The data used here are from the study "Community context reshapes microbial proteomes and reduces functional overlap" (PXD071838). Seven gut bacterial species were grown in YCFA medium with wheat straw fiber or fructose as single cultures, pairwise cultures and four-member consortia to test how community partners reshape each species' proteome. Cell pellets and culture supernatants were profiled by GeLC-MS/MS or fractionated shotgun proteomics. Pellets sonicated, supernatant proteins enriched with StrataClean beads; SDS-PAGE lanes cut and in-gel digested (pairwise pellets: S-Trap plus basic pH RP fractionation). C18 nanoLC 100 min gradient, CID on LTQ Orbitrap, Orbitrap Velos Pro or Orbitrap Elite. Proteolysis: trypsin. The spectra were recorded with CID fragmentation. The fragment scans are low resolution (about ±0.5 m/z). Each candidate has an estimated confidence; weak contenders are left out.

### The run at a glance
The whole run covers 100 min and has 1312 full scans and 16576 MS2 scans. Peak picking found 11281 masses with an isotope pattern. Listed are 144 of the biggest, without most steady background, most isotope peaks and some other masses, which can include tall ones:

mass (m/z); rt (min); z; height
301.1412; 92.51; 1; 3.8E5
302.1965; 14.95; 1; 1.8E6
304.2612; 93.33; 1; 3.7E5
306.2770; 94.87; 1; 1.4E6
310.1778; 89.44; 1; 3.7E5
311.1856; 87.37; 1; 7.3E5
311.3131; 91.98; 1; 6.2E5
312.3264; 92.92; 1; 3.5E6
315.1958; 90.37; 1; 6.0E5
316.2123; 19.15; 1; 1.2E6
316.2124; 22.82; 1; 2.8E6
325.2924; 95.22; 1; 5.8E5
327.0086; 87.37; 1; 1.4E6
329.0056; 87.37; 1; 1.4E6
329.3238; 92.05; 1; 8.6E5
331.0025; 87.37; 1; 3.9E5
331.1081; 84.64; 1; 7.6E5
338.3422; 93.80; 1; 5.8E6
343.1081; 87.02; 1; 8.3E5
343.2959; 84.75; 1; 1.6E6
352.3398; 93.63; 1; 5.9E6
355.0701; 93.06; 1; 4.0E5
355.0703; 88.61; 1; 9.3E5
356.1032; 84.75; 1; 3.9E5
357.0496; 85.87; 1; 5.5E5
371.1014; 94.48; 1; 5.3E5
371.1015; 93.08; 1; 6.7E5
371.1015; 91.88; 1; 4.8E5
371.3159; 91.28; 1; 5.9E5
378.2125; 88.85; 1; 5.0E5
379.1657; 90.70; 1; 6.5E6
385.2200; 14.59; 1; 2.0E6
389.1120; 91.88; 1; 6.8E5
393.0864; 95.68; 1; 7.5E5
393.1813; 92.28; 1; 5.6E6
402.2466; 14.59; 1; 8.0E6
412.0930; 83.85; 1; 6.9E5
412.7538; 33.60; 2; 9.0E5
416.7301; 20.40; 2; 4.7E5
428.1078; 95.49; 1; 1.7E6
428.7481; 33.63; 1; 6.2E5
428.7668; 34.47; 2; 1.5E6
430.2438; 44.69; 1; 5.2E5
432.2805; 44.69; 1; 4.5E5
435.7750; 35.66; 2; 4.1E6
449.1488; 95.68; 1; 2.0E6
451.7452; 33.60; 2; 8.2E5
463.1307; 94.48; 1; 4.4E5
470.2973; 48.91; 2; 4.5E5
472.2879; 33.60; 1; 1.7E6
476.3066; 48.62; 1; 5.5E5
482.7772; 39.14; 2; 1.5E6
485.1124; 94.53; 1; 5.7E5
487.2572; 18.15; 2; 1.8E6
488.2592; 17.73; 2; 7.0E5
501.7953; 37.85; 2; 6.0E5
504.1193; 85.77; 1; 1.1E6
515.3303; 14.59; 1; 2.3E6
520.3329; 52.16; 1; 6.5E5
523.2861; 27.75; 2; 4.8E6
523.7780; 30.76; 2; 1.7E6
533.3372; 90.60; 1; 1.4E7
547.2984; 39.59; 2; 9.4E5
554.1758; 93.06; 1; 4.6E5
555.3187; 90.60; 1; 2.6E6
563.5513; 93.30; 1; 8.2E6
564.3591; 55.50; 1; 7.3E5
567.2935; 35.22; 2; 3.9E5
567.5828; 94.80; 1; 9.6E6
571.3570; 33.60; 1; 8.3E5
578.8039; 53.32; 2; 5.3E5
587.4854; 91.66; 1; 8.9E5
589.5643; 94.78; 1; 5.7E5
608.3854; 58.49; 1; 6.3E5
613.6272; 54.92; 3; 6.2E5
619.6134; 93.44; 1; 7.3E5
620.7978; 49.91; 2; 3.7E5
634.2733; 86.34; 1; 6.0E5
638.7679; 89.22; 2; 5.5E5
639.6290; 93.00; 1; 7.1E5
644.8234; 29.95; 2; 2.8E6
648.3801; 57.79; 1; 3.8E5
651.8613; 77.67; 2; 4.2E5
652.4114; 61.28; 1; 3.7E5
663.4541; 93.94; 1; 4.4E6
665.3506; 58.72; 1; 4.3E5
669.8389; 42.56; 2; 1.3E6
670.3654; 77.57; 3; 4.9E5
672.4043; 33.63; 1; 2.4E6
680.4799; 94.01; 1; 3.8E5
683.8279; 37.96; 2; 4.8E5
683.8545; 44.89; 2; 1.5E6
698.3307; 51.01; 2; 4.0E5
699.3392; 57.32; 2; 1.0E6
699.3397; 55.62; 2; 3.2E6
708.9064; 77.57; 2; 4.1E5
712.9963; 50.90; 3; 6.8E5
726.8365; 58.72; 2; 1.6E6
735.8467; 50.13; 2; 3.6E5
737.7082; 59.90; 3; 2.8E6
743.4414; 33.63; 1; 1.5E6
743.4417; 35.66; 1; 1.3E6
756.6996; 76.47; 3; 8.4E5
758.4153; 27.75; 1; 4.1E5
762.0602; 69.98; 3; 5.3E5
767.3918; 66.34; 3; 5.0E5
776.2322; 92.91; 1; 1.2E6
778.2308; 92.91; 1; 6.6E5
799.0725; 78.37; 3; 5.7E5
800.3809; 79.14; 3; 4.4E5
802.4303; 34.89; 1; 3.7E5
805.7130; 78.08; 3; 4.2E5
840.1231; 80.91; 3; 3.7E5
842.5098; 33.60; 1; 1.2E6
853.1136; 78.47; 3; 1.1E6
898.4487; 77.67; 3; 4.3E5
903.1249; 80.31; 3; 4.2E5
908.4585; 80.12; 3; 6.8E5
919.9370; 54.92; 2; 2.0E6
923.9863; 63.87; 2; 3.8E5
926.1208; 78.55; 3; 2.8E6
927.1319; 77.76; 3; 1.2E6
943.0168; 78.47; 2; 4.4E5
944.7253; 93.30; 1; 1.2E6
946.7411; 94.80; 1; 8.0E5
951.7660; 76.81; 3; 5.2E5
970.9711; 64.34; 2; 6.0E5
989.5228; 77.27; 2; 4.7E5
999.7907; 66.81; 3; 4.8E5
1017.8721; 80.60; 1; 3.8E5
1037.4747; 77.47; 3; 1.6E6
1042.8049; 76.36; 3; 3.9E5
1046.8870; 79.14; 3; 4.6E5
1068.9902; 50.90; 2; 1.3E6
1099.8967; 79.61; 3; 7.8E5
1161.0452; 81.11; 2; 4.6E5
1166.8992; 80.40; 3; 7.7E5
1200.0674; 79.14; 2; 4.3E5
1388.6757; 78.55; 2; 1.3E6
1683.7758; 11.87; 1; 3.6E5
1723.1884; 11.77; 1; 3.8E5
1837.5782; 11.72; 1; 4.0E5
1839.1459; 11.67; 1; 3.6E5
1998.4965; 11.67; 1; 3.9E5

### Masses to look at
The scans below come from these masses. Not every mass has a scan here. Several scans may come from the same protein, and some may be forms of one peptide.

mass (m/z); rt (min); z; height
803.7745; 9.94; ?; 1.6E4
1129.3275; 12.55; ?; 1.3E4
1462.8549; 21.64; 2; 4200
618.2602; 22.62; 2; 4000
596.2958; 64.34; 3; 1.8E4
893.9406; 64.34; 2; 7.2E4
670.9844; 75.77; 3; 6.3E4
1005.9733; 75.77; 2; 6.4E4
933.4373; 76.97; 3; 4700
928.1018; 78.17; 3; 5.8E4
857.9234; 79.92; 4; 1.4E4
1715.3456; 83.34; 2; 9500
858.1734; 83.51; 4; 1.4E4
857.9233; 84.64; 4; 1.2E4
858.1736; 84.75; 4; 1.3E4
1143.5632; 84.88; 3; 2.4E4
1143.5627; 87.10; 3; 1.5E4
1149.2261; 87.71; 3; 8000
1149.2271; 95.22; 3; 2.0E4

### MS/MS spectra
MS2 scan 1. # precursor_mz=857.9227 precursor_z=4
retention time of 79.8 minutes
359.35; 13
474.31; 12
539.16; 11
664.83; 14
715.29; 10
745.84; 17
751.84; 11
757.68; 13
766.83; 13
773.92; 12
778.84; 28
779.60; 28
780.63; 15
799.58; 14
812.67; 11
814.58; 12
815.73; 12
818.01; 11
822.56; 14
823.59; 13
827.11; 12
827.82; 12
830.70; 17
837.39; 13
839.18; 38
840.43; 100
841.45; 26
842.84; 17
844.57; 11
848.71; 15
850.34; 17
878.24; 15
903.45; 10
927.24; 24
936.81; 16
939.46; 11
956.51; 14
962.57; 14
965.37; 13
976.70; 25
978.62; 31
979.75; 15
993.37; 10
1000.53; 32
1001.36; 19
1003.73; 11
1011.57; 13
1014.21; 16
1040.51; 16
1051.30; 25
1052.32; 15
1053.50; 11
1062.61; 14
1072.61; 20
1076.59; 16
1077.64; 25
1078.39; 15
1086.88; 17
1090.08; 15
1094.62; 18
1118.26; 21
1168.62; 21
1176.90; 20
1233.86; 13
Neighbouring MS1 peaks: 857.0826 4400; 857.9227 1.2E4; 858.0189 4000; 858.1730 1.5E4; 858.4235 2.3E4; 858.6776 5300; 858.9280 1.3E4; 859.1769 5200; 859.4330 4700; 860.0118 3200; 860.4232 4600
Interpreted peaks: y6 (779.60), y8 +QA (978.62), y9 +V (1077.64), y11 +GV (1233.86), y14 2+ +YQV (812.67), y16 2+ +DN (927.24), y17 2+ +F (1000.53), y18 2+ +T (1051.30), y19 2+ +A (1086.88), b8 (844.57), b10 +SY (1094.62), b10-H2O (1076.59), b21 2+ or y10 (1176.90), y6 isotope (780.63), y8 isotope (979.75)
Peptide: LIMNSDAVSYYATFDNYQVGVVQANYIIEK (confidence 90%)

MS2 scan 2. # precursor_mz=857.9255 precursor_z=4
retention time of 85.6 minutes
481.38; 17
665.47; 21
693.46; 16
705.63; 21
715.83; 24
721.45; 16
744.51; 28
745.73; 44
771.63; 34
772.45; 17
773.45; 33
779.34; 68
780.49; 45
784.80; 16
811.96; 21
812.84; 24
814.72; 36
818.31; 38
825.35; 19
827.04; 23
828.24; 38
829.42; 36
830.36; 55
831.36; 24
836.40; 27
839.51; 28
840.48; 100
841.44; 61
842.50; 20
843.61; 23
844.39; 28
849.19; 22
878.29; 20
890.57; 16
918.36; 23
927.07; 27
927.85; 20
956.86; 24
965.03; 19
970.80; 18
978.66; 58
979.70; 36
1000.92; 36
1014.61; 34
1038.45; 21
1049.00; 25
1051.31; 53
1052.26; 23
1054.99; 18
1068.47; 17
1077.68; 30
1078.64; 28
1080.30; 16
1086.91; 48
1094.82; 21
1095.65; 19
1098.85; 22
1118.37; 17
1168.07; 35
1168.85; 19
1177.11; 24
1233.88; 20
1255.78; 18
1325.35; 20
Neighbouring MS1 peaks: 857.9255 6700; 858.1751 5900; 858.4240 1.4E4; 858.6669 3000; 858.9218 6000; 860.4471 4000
The same precursor as scan 1, but 6 min later. Shared peaks include that scan's y6, y8, y9, y11, y16 2+, y17 2+, y18 2+ and y19 2+.
Interpreted peaks: y5 (665.47), y6 +N (779.34), y8 +QA (978.66), y9 +V (1077.68), y11 +GV (1233.88), y16 2+ (927.07), y17 2+ +F (1000.92), y18 2+ +T (1051.31), y19 2+ +A (1086.91), y20 2+ +Y (1168.07), b8 (844.39), b18 2+ (1049.00), b19 2+ +V (1098.85), y8 isotope (979.70)
Peptide: LIMNSDAVSYYATFDNYQVGVVQANYIIEK (confidence 90%)

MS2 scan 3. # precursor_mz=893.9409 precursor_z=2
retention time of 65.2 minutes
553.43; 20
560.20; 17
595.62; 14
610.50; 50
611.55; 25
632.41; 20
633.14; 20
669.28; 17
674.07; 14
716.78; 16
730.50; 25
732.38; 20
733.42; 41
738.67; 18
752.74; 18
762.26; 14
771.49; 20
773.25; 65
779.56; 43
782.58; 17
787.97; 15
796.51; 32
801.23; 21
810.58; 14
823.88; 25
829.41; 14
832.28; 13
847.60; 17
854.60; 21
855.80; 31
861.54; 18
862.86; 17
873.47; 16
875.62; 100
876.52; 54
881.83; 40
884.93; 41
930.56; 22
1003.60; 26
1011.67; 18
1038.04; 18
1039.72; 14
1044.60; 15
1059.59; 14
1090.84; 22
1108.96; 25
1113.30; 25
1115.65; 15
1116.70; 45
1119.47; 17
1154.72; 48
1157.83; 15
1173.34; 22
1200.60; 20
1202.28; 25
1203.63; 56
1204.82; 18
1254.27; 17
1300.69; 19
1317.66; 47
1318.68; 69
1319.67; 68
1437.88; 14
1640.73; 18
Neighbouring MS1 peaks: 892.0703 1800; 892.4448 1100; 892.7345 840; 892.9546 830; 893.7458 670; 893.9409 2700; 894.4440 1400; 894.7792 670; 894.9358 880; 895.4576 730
Interpreted peaks: y5 (632.41), y6 +T (733.42), y8 +YY (1059.59), y9 +G (1116.70), y10 +S (1203.63), y11 +D (1318.68), y13 2+ +LI (773.25), y14 2+ +L (829.41), b14 (1640.73), y11-H2O (1300.69), b8-H2O (873.47), parent-H2O 2+ (884.93), y10 isotope (1204.82), y11 isotope (1319.67)
Peptide: ELLIDSGYYTEDQLK (confidence 99%)

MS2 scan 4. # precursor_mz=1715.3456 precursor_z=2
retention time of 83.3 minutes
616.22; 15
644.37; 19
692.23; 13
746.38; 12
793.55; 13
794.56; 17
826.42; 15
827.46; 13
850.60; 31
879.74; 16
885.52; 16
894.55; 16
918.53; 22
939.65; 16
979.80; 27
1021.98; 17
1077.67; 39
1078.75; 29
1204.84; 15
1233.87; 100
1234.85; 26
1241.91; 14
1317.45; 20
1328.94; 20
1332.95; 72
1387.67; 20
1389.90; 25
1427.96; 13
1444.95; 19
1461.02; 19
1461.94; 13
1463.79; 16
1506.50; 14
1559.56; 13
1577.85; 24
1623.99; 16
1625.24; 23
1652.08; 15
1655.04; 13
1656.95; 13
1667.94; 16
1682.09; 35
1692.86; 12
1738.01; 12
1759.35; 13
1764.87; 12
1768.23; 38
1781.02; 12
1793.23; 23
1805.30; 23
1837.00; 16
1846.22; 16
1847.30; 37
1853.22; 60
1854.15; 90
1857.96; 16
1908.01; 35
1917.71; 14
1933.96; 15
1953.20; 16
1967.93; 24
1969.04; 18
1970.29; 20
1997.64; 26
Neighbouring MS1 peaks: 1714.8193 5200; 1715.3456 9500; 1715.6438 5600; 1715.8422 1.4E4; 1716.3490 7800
Interpreted peaks: y7 (850.60), y9 +VQ (1077.67), y11 +GV (1233.87), y12 +V (1332.95), y13 +Q (1461.02), y14 +Y (1623.99), y15 +N (1738.01), y16 +D (1853.22), b12 (1328.94), b8-H2O (826.42), y9 isotope (1078.75), y11 isotope (1234.85), y13 isotope (1461.94)
Peptide: LIMNSDAVSYYATFDNYQVGVVQANYIIEK picked at isotope +1 (confidence 60%); LIMN(deam)SDAVSYYATFDNYQVGVVQANYIIEK (confidence 20%)
Either deamidation, or the instrument picked a heavier isotope.

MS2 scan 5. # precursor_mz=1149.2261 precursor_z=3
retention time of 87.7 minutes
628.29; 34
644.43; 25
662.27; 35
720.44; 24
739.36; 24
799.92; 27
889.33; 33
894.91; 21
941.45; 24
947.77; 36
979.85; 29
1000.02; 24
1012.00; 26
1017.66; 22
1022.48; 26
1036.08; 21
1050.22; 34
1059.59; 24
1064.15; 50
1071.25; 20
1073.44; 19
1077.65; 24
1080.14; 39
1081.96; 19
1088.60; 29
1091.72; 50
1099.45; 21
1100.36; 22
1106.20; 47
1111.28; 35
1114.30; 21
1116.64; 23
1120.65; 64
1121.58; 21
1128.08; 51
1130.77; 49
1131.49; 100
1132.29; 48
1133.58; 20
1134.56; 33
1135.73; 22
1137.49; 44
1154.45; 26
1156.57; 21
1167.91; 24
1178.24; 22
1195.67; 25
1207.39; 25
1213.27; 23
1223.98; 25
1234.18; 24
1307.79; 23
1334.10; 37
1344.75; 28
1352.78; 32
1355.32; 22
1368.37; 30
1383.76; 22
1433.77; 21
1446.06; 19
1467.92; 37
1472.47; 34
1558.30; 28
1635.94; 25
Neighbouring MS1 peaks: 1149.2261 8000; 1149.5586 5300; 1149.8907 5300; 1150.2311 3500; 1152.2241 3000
Interpreted peaks: nothing assigned
Peptide: no reliable match

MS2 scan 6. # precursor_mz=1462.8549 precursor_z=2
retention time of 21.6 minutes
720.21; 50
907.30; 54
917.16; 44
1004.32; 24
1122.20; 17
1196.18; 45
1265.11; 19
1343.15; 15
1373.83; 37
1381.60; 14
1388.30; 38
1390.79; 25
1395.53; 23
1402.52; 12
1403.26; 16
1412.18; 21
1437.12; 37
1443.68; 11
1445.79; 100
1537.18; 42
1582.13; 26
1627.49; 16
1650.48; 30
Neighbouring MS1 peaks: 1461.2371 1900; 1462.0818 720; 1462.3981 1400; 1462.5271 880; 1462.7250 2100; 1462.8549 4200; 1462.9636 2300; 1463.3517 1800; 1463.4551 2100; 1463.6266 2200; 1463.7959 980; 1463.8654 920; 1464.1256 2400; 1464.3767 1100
Interpreted peaks: nothing assigned
Peptide: not identified

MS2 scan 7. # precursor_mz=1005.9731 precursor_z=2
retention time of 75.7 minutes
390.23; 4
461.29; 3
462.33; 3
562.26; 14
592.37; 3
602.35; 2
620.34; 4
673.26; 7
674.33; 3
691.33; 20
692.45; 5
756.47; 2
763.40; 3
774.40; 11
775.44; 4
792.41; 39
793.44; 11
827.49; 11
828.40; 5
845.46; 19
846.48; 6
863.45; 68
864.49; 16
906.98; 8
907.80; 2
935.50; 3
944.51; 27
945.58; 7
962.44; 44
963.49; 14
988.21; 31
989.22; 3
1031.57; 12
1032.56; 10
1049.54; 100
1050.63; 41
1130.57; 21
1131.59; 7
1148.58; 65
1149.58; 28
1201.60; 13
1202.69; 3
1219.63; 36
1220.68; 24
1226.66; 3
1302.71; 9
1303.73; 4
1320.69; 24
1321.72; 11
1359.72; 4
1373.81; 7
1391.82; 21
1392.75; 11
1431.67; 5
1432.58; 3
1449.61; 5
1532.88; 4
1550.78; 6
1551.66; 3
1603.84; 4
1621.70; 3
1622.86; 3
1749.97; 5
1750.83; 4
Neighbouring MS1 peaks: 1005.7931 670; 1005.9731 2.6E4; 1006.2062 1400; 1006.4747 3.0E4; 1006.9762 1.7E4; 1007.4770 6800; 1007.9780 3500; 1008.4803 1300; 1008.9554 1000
Interpreted peaks: y3 +QSR (390.23), y4 +A (461.29), y5 +T (562.26), y9 (1049.54), y10 +V (1148.58), y11 +A (1219.63), y13 +AT (1391.82), b5 (620.34), b9 (962.44), b13 (1449.61), b14 +T (1550.78), b15 +A (1621.70), b16 +Q (1749.97), y9-H2O (1031.57), y13-H2O (1373.81), b5-H2O (602.35), b6-H2O (673.26), b9-H2O (944.51), b13-H2O (1431.67), b15-H2O (1603.84), a5 (592.37), y6 or b6 (691.33), b7-H2O or y7-H2O (774.40), y7 or b7 (792.41), y8-H2O or b8-H2O (845.46), y8 or b8 (863.45), b10-H2O or y10-H2O (1130.57), b11-H2O or y11-H2O (1201.60), y12-H2O or b12-H2O (1302.71), y12 or b12 (1320.69), b9-H2O isotope (945.58), b9 isotope (963.49), y9 isotope (1050.63), y10 isotope (1149.58), y11 isotope (1220.68), y13 isotope (1392.75), b13-H2O isotope (1432.58), b14 isotope (1551.66), b15 isotope (1622.86), b16 isotope (1750.83)
Peptide: EFEDVATAVWATETAQSR (confidence 99%)

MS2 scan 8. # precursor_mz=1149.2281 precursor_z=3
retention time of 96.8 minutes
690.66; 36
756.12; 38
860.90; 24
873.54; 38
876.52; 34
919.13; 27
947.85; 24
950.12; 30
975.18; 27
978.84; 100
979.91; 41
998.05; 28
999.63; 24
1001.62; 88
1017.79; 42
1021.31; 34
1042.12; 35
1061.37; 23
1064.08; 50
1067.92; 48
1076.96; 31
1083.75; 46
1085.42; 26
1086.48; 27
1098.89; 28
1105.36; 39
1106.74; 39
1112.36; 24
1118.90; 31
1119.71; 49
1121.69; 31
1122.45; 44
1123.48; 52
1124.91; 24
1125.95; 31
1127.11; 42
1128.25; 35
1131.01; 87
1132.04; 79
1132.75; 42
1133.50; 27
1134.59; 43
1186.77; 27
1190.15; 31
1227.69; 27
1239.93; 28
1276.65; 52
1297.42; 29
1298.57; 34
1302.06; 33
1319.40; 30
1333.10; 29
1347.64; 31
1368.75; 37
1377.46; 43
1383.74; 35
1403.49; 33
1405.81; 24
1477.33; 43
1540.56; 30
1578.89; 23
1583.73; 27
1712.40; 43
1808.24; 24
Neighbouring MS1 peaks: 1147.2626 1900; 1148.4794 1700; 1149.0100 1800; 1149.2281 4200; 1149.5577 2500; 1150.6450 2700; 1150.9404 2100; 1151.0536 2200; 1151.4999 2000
Interpreted peaks: nothing assigned
Peptide: unassigned

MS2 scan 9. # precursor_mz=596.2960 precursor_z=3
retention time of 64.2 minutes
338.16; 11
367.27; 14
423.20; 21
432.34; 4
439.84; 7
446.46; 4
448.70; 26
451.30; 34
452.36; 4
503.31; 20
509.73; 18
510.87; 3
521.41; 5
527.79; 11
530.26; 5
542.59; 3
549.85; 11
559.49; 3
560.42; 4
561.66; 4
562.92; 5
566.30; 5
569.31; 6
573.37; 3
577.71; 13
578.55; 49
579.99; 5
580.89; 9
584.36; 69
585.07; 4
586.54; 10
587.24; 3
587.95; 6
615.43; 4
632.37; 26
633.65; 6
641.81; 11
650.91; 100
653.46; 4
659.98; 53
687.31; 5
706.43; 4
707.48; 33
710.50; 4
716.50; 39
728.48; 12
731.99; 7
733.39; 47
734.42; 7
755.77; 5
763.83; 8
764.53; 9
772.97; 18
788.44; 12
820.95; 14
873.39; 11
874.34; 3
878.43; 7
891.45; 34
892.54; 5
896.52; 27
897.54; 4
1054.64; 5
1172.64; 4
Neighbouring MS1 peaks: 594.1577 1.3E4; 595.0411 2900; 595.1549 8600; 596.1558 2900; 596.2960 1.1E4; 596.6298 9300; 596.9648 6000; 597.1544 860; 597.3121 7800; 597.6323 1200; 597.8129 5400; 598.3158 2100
The same neutral mass as scan 3, in a different charge state. Shared peaks include scan 3's y5, y6 and y13 2+.
Interpreted peaks: y4 (503.31), y5 +E (632.37), y6 +T (733.39), y6 2+ (367.27), y7 +Y (896.52), y7 2+ (448.70), y8 2+ +Y (530.26), y11 2+ +DSG (659.98), y12 2+ +I (716.50), y13 2+ +L (772.97), b5 (584.36), b7 +SG (728.48), b8 +Y (891.45), b9 +Y (1054.64), b9 2+ (527.79), b10 2+ +T (578.55), b13 2+ +EDQ (764.53), y7-H2O (878.43), y9-H2O 2+ (549.85), y11-H2O 2+ (650.91), y12-H2O 2+ (707.48), b3-H2O (338.16), b4-H2O (451.30), b5-H2O (566.30), b6-H2O (653.46), b8-H2O (873.39), b10-H2O 2+ (569.31), b4-H2O isotope (452.36), y6 isotope (734.42), b8-H2O isotope (874.34), b8 isotope (892.54), y7 isotope (897.54)
Peptide: ELLIDSGYYTEDQLK (confidence 99%)

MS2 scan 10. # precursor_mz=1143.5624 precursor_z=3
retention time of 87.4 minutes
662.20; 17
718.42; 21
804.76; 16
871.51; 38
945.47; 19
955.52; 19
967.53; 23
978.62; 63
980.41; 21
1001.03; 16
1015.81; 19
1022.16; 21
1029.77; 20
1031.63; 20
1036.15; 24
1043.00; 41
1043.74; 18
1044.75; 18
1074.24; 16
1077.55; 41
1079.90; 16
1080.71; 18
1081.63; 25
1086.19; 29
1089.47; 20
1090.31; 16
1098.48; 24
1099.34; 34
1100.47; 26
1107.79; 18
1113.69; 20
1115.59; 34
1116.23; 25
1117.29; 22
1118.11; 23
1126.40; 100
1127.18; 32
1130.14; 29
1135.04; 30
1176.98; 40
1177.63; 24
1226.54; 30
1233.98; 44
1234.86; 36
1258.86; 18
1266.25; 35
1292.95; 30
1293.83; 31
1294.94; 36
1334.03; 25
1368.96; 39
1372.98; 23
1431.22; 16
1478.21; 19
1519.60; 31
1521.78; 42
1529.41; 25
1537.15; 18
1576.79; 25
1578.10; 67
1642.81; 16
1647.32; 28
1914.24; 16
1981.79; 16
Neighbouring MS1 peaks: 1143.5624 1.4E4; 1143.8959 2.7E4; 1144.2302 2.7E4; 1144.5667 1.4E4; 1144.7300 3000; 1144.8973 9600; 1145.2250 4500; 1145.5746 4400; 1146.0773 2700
Same neutral mass as scan 1, in a different charge state, but 8 min later. The peaks in common include scan 1's y8, y9 and y11.
Interpreted peaks: y8 (978.62), y9 +V (1077.55), y11 +GV (1233.98), b14 (1576.79), b19 2+ (1098.48), b22 2+ +GVV (1226.54), y23-H2O 2+ (1334.03), b21 2+ or y10 (1176.98), y11 isotope (1234.86)
Peptide: LIMNSDAVSYYATFDNYQVGVVQANYIIEK (confidence 60%)

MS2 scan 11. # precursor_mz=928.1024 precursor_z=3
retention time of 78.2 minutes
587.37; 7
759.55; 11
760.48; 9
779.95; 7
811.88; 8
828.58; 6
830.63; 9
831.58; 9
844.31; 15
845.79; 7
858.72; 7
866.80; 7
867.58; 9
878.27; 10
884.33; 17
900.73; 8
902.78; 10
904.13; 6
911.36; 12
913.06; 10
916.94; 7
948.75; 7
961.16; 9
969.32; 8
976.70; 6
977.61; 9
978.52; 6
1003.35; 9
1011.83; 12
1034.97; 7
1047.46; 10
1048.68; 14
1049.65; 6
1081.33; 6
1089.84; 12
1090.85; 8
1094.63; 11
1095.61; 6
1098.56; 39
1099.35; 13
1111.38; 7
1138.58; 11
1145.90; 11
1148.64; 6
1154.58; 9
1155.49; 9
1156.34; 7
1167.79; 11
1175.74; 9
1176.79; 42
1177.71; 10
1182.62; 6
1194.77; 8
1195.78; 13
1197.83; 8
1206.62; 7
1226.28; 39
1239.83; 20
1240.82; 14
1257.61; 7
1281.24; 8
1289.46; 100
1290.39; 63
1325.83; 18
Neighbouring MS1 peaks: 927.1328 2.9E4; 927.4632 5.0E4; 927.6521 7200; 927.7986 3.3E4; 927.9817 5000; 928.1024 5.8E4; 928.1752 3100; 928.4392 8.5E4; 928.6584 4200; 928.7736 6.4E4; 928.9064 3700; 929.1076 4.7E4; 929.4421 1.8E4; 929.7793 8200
Relative to scan 1, this peptide measures about 646.38 Da lighter. The peaks in common include scan 1's b8 and b10. Shifted by that mass: scan 1's y11 to 587.37 (y6 here).
Interpreted peaks: y6 (587.37), y9 +YQV (977.61), y11 +DN (1206.62), b8 (844.31), b10 +SY (1094.63), b11 +Y (1257.61), b19 2+ (1098.56), b21 2+ +GV (1176.79), b22 2+ +V (1226.28), b24 2+ +QA (1325.83), b14-H2O 2+ (779.95), b23-H2O 2+ (1281.24), y9 isotope (978.52), b10 isotope (1095.61)
Peptide: LIMNSDAVSYYATFDNYQVGVVQAN (confidence 90%)

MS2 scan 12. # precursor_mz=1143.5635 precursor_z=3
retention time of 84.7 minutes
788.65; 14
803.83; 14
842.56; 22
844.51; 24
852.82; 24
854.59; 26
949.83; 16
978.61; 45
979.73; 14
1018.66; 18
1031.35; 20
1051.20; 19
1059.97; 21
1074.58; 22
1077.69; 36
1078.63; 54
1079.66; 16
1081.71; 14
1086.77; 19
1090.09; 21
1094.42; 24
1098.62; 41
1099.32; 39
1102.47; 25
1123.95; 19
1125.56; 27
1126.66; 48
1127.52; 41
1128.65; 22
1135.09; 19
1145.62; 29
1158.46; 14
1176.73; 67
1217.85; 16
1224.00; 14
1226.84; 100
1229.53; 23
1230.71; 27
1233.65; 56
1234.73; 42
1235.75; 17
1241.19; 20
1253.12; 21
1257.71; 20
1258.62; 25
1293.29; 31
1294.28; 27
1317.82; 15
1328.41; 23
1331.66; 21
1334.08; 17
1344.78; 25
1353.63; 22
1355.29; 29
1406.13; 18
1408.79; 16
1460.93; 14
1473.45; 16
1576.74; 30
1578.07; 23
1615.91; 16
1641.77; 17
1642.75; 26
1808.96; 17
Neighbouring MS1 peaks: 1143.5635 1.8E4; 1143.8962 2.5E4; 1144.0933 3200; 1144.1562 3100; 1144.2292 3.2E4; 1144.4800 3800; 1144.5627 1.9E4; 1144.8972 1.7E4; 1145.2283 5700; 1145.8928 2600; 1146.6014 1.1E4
The same neutral mass as scan 2, in a different charge state. Shared peaks include scan 2's b8, b19 2+, y8, y9, y11, y18 2+ and y19 2+.
Interpreted peaks: y8 (978.61), y9 +V (1077.69), y10 +V (1176.73), y11 +G (1233.65), y13 +QV (1460.93), y18 2+ (1051.20), y19 2+ +A (1086.77), y22 2+ +SYY (1293.29), b8 (844.51), b11 +SYY (1257.71), b14 +ATF (1576.74), b19 2+ (1098.62), b29 2+ (1641.77), y8 isotope (979.73), y11 isotope (1234.73)
Peptide: LIMNSDAVSYYATFDNYQVGVVQANYIIEK (confidence 90%)

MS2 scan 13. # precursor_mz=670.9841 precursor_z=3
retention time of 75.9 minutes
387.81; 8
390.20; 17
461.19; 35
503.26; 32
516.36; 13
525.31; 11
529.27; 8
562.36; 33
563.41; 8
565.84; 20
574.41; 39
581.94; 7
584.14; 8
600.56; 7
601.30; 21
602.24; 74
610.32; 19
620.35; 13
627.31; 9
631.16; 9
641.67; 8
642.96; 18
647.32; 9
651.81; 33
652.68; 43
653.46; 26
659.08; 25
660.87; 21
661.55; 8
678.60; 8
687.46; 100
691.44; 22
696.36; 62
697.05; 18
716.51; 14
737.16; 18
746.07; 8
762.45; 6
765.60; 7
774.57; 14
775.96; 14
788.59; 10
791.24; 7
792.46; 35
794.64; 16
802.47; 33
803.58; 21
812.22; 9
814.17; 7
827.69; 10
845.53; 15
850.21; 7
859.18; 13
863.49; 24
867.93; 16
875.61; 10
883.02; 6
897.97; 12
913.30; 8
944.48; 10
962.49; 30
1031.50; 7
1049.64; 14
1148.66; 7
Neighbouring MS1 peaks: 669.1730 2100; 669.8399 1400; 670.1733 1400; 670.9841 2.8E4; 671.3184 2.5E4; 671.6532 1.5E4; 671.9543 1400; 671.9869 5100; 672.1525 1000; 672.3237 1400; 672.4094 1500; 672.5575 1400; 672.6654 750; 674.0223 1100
Same neutral mass as scan 7, in a different charge state and at about the same time. The peaks in common include that scan's b5, b9, y3, y4, y5 and y9.
Interpreted peaks: y3 +QSR (390.20), y4 +A (461.19), y5 +T (562.36), y6 +E (691.44), y7 +T (792.46), y9 +WA (1049.64), y9 2+ (525.31), y13 2+ (696.36), y14 2+ +V (746.07), y16 2+ +ED (867.93), b5 (620.35), b9 (962.49), b14 2+ (775.96), b16 2+ +AQ (875.61), y9-H2O (1031.50), y9-H2O 2+ (516.36), y15-H2O 2+ (794.64), b4-H2O (503.26), b9-H2O (944.48), b13-H2O 2+ (716.51), b15-H2O 2+ (802.47), b10-H2O 2+ or y10-H2O 2+ (565.84), b11-H2O 2+ or y11-H2O 2+ (601.30), b11 2+ or y11 2+ (610.32), b12-H2O 2+ or y12-H2O 2+ (651.81), y12 2+ or b12 2+ (660.87), y8-H2O or b8-H2O (845.53), y8 or b8 (863.49), y5 isotope (563.41)
Peptide: EFEDVATAVWATETAQSR (confidence 99%)

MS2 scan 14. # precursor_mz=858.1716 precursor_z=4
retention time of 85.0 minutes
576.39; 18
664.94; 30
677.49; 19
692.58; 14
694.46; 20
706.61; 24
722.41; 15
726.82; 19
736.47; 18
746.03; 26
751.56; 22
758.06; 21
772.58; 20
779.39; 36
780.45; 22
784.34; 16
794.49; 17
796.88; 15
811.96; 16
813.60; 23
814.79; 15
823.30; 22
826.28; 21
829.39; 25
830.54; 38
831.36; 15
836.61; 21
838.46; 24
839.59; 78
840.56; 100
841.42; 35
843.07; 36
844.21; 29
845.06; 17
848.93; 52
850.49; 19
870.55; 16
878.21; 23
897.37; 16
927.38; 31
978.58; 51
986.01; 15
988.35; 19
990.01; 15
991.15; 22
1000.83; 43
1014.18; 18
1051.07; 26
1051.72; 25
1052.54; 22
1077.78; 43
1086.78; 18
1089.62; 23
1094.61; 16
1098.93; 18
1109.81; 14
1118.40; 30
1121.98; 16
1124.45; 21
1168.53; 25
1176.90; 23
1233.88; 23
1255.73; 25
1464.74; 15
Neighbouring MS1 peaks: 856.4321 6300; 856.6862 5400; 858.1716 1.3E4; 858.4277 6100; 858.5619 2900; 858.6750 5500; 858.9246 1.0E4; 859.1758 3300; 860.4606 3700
Interpreted peaks: y6 (779.39), y7 +A (850.49), y8 +Q (978.58), y9 +V (1077.78), y11 +GV (1233.88), y16 2+ (927.38), y17 2+ +F (1000.83), y18 2+ +T (1051.72), b10 (1094.61), b19 2+ (1098.93), b26 2+ (1464.74), b21 2+ or y10 (1176.90), y6 isotope (780.45)
Peptide: LIMNSDAVSYYATFDN(deam)YQVGVVQANYIIEK (confidence 45%); LIMNSDAVSYYATFDNYQ(deam)VGVVQANYIIEK (confidence 25%); LIMNSDAVSYYATFDNYQVGVVQANYIIEK picked at isotope +1 (confidence 5%)

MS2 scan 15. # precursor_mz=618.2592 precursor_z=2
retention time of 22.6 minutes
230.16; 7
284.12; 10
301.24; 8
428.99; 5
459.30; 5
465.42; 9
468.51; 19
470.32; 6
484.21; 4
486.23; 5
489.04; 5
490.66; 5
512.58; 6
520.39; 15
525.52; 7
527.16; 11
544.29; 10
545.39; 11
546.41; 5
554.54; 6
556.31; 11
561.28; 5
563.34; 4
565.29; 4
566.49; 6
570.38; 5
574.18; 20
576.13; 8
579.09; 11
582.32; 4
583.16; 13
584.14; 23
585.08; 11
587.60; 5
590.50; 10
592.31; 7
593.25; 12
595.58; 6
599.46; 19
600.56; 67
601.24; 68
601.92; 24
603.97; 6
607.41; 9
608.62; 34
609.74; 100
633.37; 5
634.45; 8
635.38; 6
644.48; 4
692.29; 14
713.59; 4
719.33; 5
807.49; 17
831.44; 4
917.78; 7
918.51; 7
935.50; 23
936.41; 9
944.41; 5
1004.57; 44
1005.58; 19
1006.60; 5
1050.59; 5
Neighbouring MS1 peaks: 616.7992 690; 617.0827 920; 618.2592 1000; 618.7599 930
Interpreted peaks: y4 (520.39), y6 +GD (692.29), y7 +D (807.49), y8 +Q (935.50), y8 2+ (468.51), b2 +WN (301.24), b4 +QD (544.29), b5 +G (601.24), y8-NH3 (918.51), b2-NH3 (284.12), b4-NH3 (527.16), b5-H2O (583.16), b5-NH3 (584.14), b8-NH3 (944.41), parent-H2O 2+ (609.74), b5-NH3 isotope (585.08), y8 isotope (936.41)
Peptide: WNQDGDNMQK (confidence 99%)

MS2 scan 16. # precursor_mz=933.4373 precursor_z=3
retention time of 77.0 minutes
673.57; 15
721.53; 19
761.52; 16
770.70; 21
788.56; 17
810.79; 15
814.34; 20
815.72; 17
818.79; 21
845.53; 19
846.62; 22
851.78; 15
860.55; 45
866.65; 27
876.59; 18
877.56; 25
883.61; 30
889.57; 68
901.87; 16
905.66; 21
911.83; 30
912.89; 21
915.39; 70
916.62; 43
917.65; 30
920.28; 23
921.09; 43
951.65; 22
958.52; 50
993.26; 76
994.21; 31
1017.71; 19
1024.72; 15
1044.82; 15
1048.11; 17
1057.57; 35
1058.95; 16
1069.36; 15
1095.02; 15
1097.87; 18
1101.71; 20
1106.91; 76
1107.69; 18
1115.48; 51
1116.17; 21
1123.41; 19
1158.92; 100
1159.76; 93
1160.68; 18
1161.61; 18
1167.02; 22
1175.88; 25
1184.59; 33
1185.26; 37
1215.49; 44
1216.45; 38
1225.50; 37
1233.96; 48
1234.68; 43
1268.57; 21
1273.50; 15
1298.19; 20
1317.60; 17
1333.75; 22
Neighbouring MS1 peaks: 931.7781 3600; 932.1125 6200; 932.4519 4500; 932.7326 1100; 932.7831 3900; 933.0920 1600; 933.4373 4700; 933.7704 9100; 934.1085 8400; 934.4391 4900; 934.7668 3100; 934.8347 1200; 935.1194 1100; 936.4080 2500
Against scan 11, this peptide measures about 16.00 Da heavier. Shifted by that mass, divided by the ion's charge: scan 11's b8 to 860.55, b11 to 1273.50, b19 2+ to 1106.91, b21 2+ to 1184.59, b22 2+ to 1233.96.
Interpreted peaks: y8 (814.34), b7 (761.52), b8 +V (860.55), b11 +SYY (1273.50), b16 2+ (911.83), b17 2+ +Y (993.26), b19 2+ +QV (1106.91), b21 2+ +GV (1184.59), b22 2+ +V (1233.96), b23 2+ +Q (1298.19), b24 2+ +A (1333.75)
Peptide: LIM(ox)NSDAVSYYATFDNYQVGVVQAN (confidence 60%)

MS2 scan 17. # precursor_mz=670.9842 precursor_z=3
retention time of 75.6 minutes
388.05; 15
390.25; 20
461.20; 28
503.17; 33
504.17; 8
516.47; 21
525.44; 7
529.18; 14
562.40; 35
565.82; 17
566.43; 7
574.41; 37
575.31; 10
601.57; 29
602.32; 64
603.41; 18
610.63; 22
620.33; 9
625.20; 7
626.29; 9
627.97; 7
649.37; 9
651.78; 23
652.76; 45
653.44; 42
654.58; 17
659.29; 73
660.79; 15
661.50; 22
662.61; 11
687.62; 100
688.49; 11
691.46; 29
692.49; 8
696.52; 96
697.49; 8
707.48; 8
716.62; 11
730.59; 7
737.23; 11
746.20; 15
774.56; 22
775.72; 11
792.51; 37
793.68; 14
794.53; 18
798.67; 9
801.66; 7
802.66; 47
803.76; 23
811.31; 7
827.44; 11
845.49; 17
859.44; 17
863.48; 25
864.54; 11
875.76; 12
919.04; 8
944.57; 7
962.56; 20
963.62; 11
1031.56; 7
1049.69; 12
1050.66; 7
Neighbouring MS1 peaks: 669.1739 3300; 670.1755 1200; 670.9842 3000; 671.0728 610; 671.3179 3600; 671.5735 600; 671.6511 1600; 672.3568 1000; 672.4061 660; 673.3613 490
The same precursor as scan 13 and at about the same time. Recurring here: scan 13's y4, y5, y6, y7, y9, y9 2+, y13 2+ and y14 2+.
Interpreted peaks: y3 +QSR (390.25), y4 +A (461.20), y5 +T (562.40), y6 +E (691.46), y7 +T (792.51), y9 +WA (1049.69), y9 2+ (525.44), y13 2+ (696.52), y14 2+ +V (746.20), b5 (620.33), b9 (962.56), b16 2+ (875.76), b17 2+ +S (919.04), y9-H2O (1031.56), b5-H2O (602.32), b9-H2O (944.57), b13-H2O 2+ (716.62), b15-H2O 2+ (802.66), b11-H2O 2+ or y11-H2O 2+ (601.57), y11 2+ or b11 2+ (610.63), y12 2+ or b12 2+ (660.79), b8-H2O or y8-H2O (845.49), y8 or b8 (863.48), b5-H2O isotope (603.41), y6 isotope (692.49), y7 isotope (793.68), b9 isotope (963.62), y9 isotope (1050.66)
Peptide: EFEDVATAVWATETAQSR (confidence 99%)

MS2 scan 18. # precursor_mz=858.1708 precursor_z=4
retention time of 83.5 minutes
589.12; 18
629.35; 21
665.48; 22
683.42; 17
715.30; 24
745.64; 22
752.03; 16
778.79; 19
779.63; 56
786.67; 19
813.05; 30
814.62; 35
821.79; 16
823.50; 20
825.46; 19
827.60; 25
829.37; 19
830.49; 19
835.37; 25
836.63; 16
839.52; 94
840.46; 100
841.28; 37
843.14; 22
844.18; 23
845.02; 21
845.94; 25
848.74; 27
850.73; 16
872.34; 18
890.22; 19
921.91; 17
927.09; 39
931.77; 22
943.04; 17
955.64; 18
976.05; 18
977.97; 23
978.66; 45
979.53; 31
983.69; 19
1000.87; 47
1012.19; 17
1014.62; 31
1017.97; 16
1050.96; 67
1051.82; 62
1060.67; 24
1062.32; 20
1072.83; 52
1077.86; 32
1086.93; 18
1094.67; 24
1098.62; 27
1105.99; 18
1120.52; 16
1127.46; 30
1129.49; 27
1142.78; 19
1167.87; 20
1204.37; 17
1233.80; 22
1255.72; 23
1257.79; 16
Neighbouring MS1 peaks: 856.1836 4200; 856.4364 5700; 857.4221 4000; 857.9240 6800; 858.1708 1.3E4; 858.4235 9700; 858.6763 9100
Interpreted peaks: y5 (665.48), y6 +N (779.63), y7 +A (850.73), y8 +Q (978.66), y9 +V (1077.86), y11 +GV (1233.80), y16 2+ (927.09), y17 2+ +F (1000.87), y18 2+ +T (1050.96), y19 2+ +A (1086.93), b7 (745.64), b9 +VS (931.77), b10 +Y (1094.67), b11 +Y (1257.79), b19 2+ (1098.62), b20 2+ +G (1127.46), y9-NH3 (1060.67), y8 isotope (979.53)
Peptide: LIMNSDAVSYYATFDNYQVGVVQANYIIEK picked at isotope +1 (confidence 45%); LIMNSDAVSYYATFDNYQ(deam)VGVVQANYIIEK (confidence 20%); LIMNSDAVSYYATFDN(deam)YQVGVVQANYIIEK (confidence 15%)

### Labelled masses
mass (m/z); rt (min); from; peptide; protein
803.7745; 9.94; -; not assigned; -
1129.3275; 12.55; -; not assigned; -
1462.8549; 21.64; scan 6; not assigned; -
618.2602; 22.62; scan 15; WNQDGDNMQK; Putative multiple sugar transport system substrate-binding protein (A0A1M5V1I0)
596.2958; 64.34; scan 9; ELLIDSGYYTEDQLK; Putative multiple sugar transport system substrate-binding protein (A0A1M5V1I0)
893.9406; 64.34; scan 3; ELLIDSGYYTEDQLK; Putative multiple sugar transport system substrate-binding protein (A0A1M5V1I0)
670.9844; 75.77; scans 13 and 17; EFEDVATAVWATETAQSR; Putative multiple sugar transport system substrate-binding protein (A0A1M5V1I0)
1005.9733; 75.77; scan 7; EFEDVATAVWATETAQSR; Putative multiple sugar transport system substrate-binding protein (A0A1M5V1I0)
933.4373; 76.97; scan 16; LIM(ox)NSDAVSYYATFDNYQVGVVQAN (uncertain); Putative multiple sugar transport system substrate-binding protein (A0A1M5V1I0), if the peptide is right
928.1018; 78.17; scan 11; LIMNSDAVSYYATFDNYQVGVVQAN; Putative multiple sugar transport system substrate-binding protein (A0A1M5V1I0)
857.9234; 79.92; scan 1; LIMNSDAVSYYATFDNYQVGVVQANYIIEK; Putative multiple sugar transport system substrate-binding protein (A0A1M5V1I0)
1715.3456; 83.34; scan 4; LIMNSDAVSYYATFDNYQVGVVQANYIIEK picked at isotope +1 (uncertain); Putative multiple sugar transport system substrate-binding protein (A0A1M5V1I0), if the peptide is right
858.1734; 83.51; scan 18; LIMNSDAVSYYATFDNYQVGVVQANYIIEK picked at isotope +1 (modification uncertain); Putative multiple sugar transport system substrate-binding protein (A0A1M5V1I0)
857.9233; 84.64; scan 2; LIMNSDAVSYYATFDNYQVGVVQANYIIEK; Putative multiple sugar transport system substrate-binding protein (A0A1M5V1I0)
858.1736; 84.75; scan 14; LIMNSDAVSYYATFDN(deam)YQVGVVQANYIIEK (only a guess); Putative multiple sugar transport system substrate-binding protein (A0A1M5V1I0), if the peptide is right
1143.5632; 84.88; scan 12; LIMNSDAVSYYATFDNYQVGVVQANYIIEK; Putative multiple sugar transport system substrate-binding protein (A0A1M5V1I0)
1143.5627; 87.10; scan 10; LIMNSDAVSYYATFDNYQVGVVQANYIIEK (uncertain); Putative multiple sugar transport system substrate-binding protein (A0A1M5V1I0), if the peptide is right
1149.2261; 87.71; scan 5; not assigned; -
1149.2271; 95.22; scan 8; not assigned; -

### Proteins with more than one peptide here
- Scans 1, 2, 3, 7, 9, 11, 12, 13, 15, 17 and 18: 5 peptides of Putative multiple sugar transport system substrate-binding protein (SAMN02745229_00831, A0A1M5V1I0, Butyrivibrio fibrisolvens). These scans cover residues 67-76, 142-171, 223-240 and 362-376 of its 376 residues. Scans 4, 10, 14 and 16 may belong here too.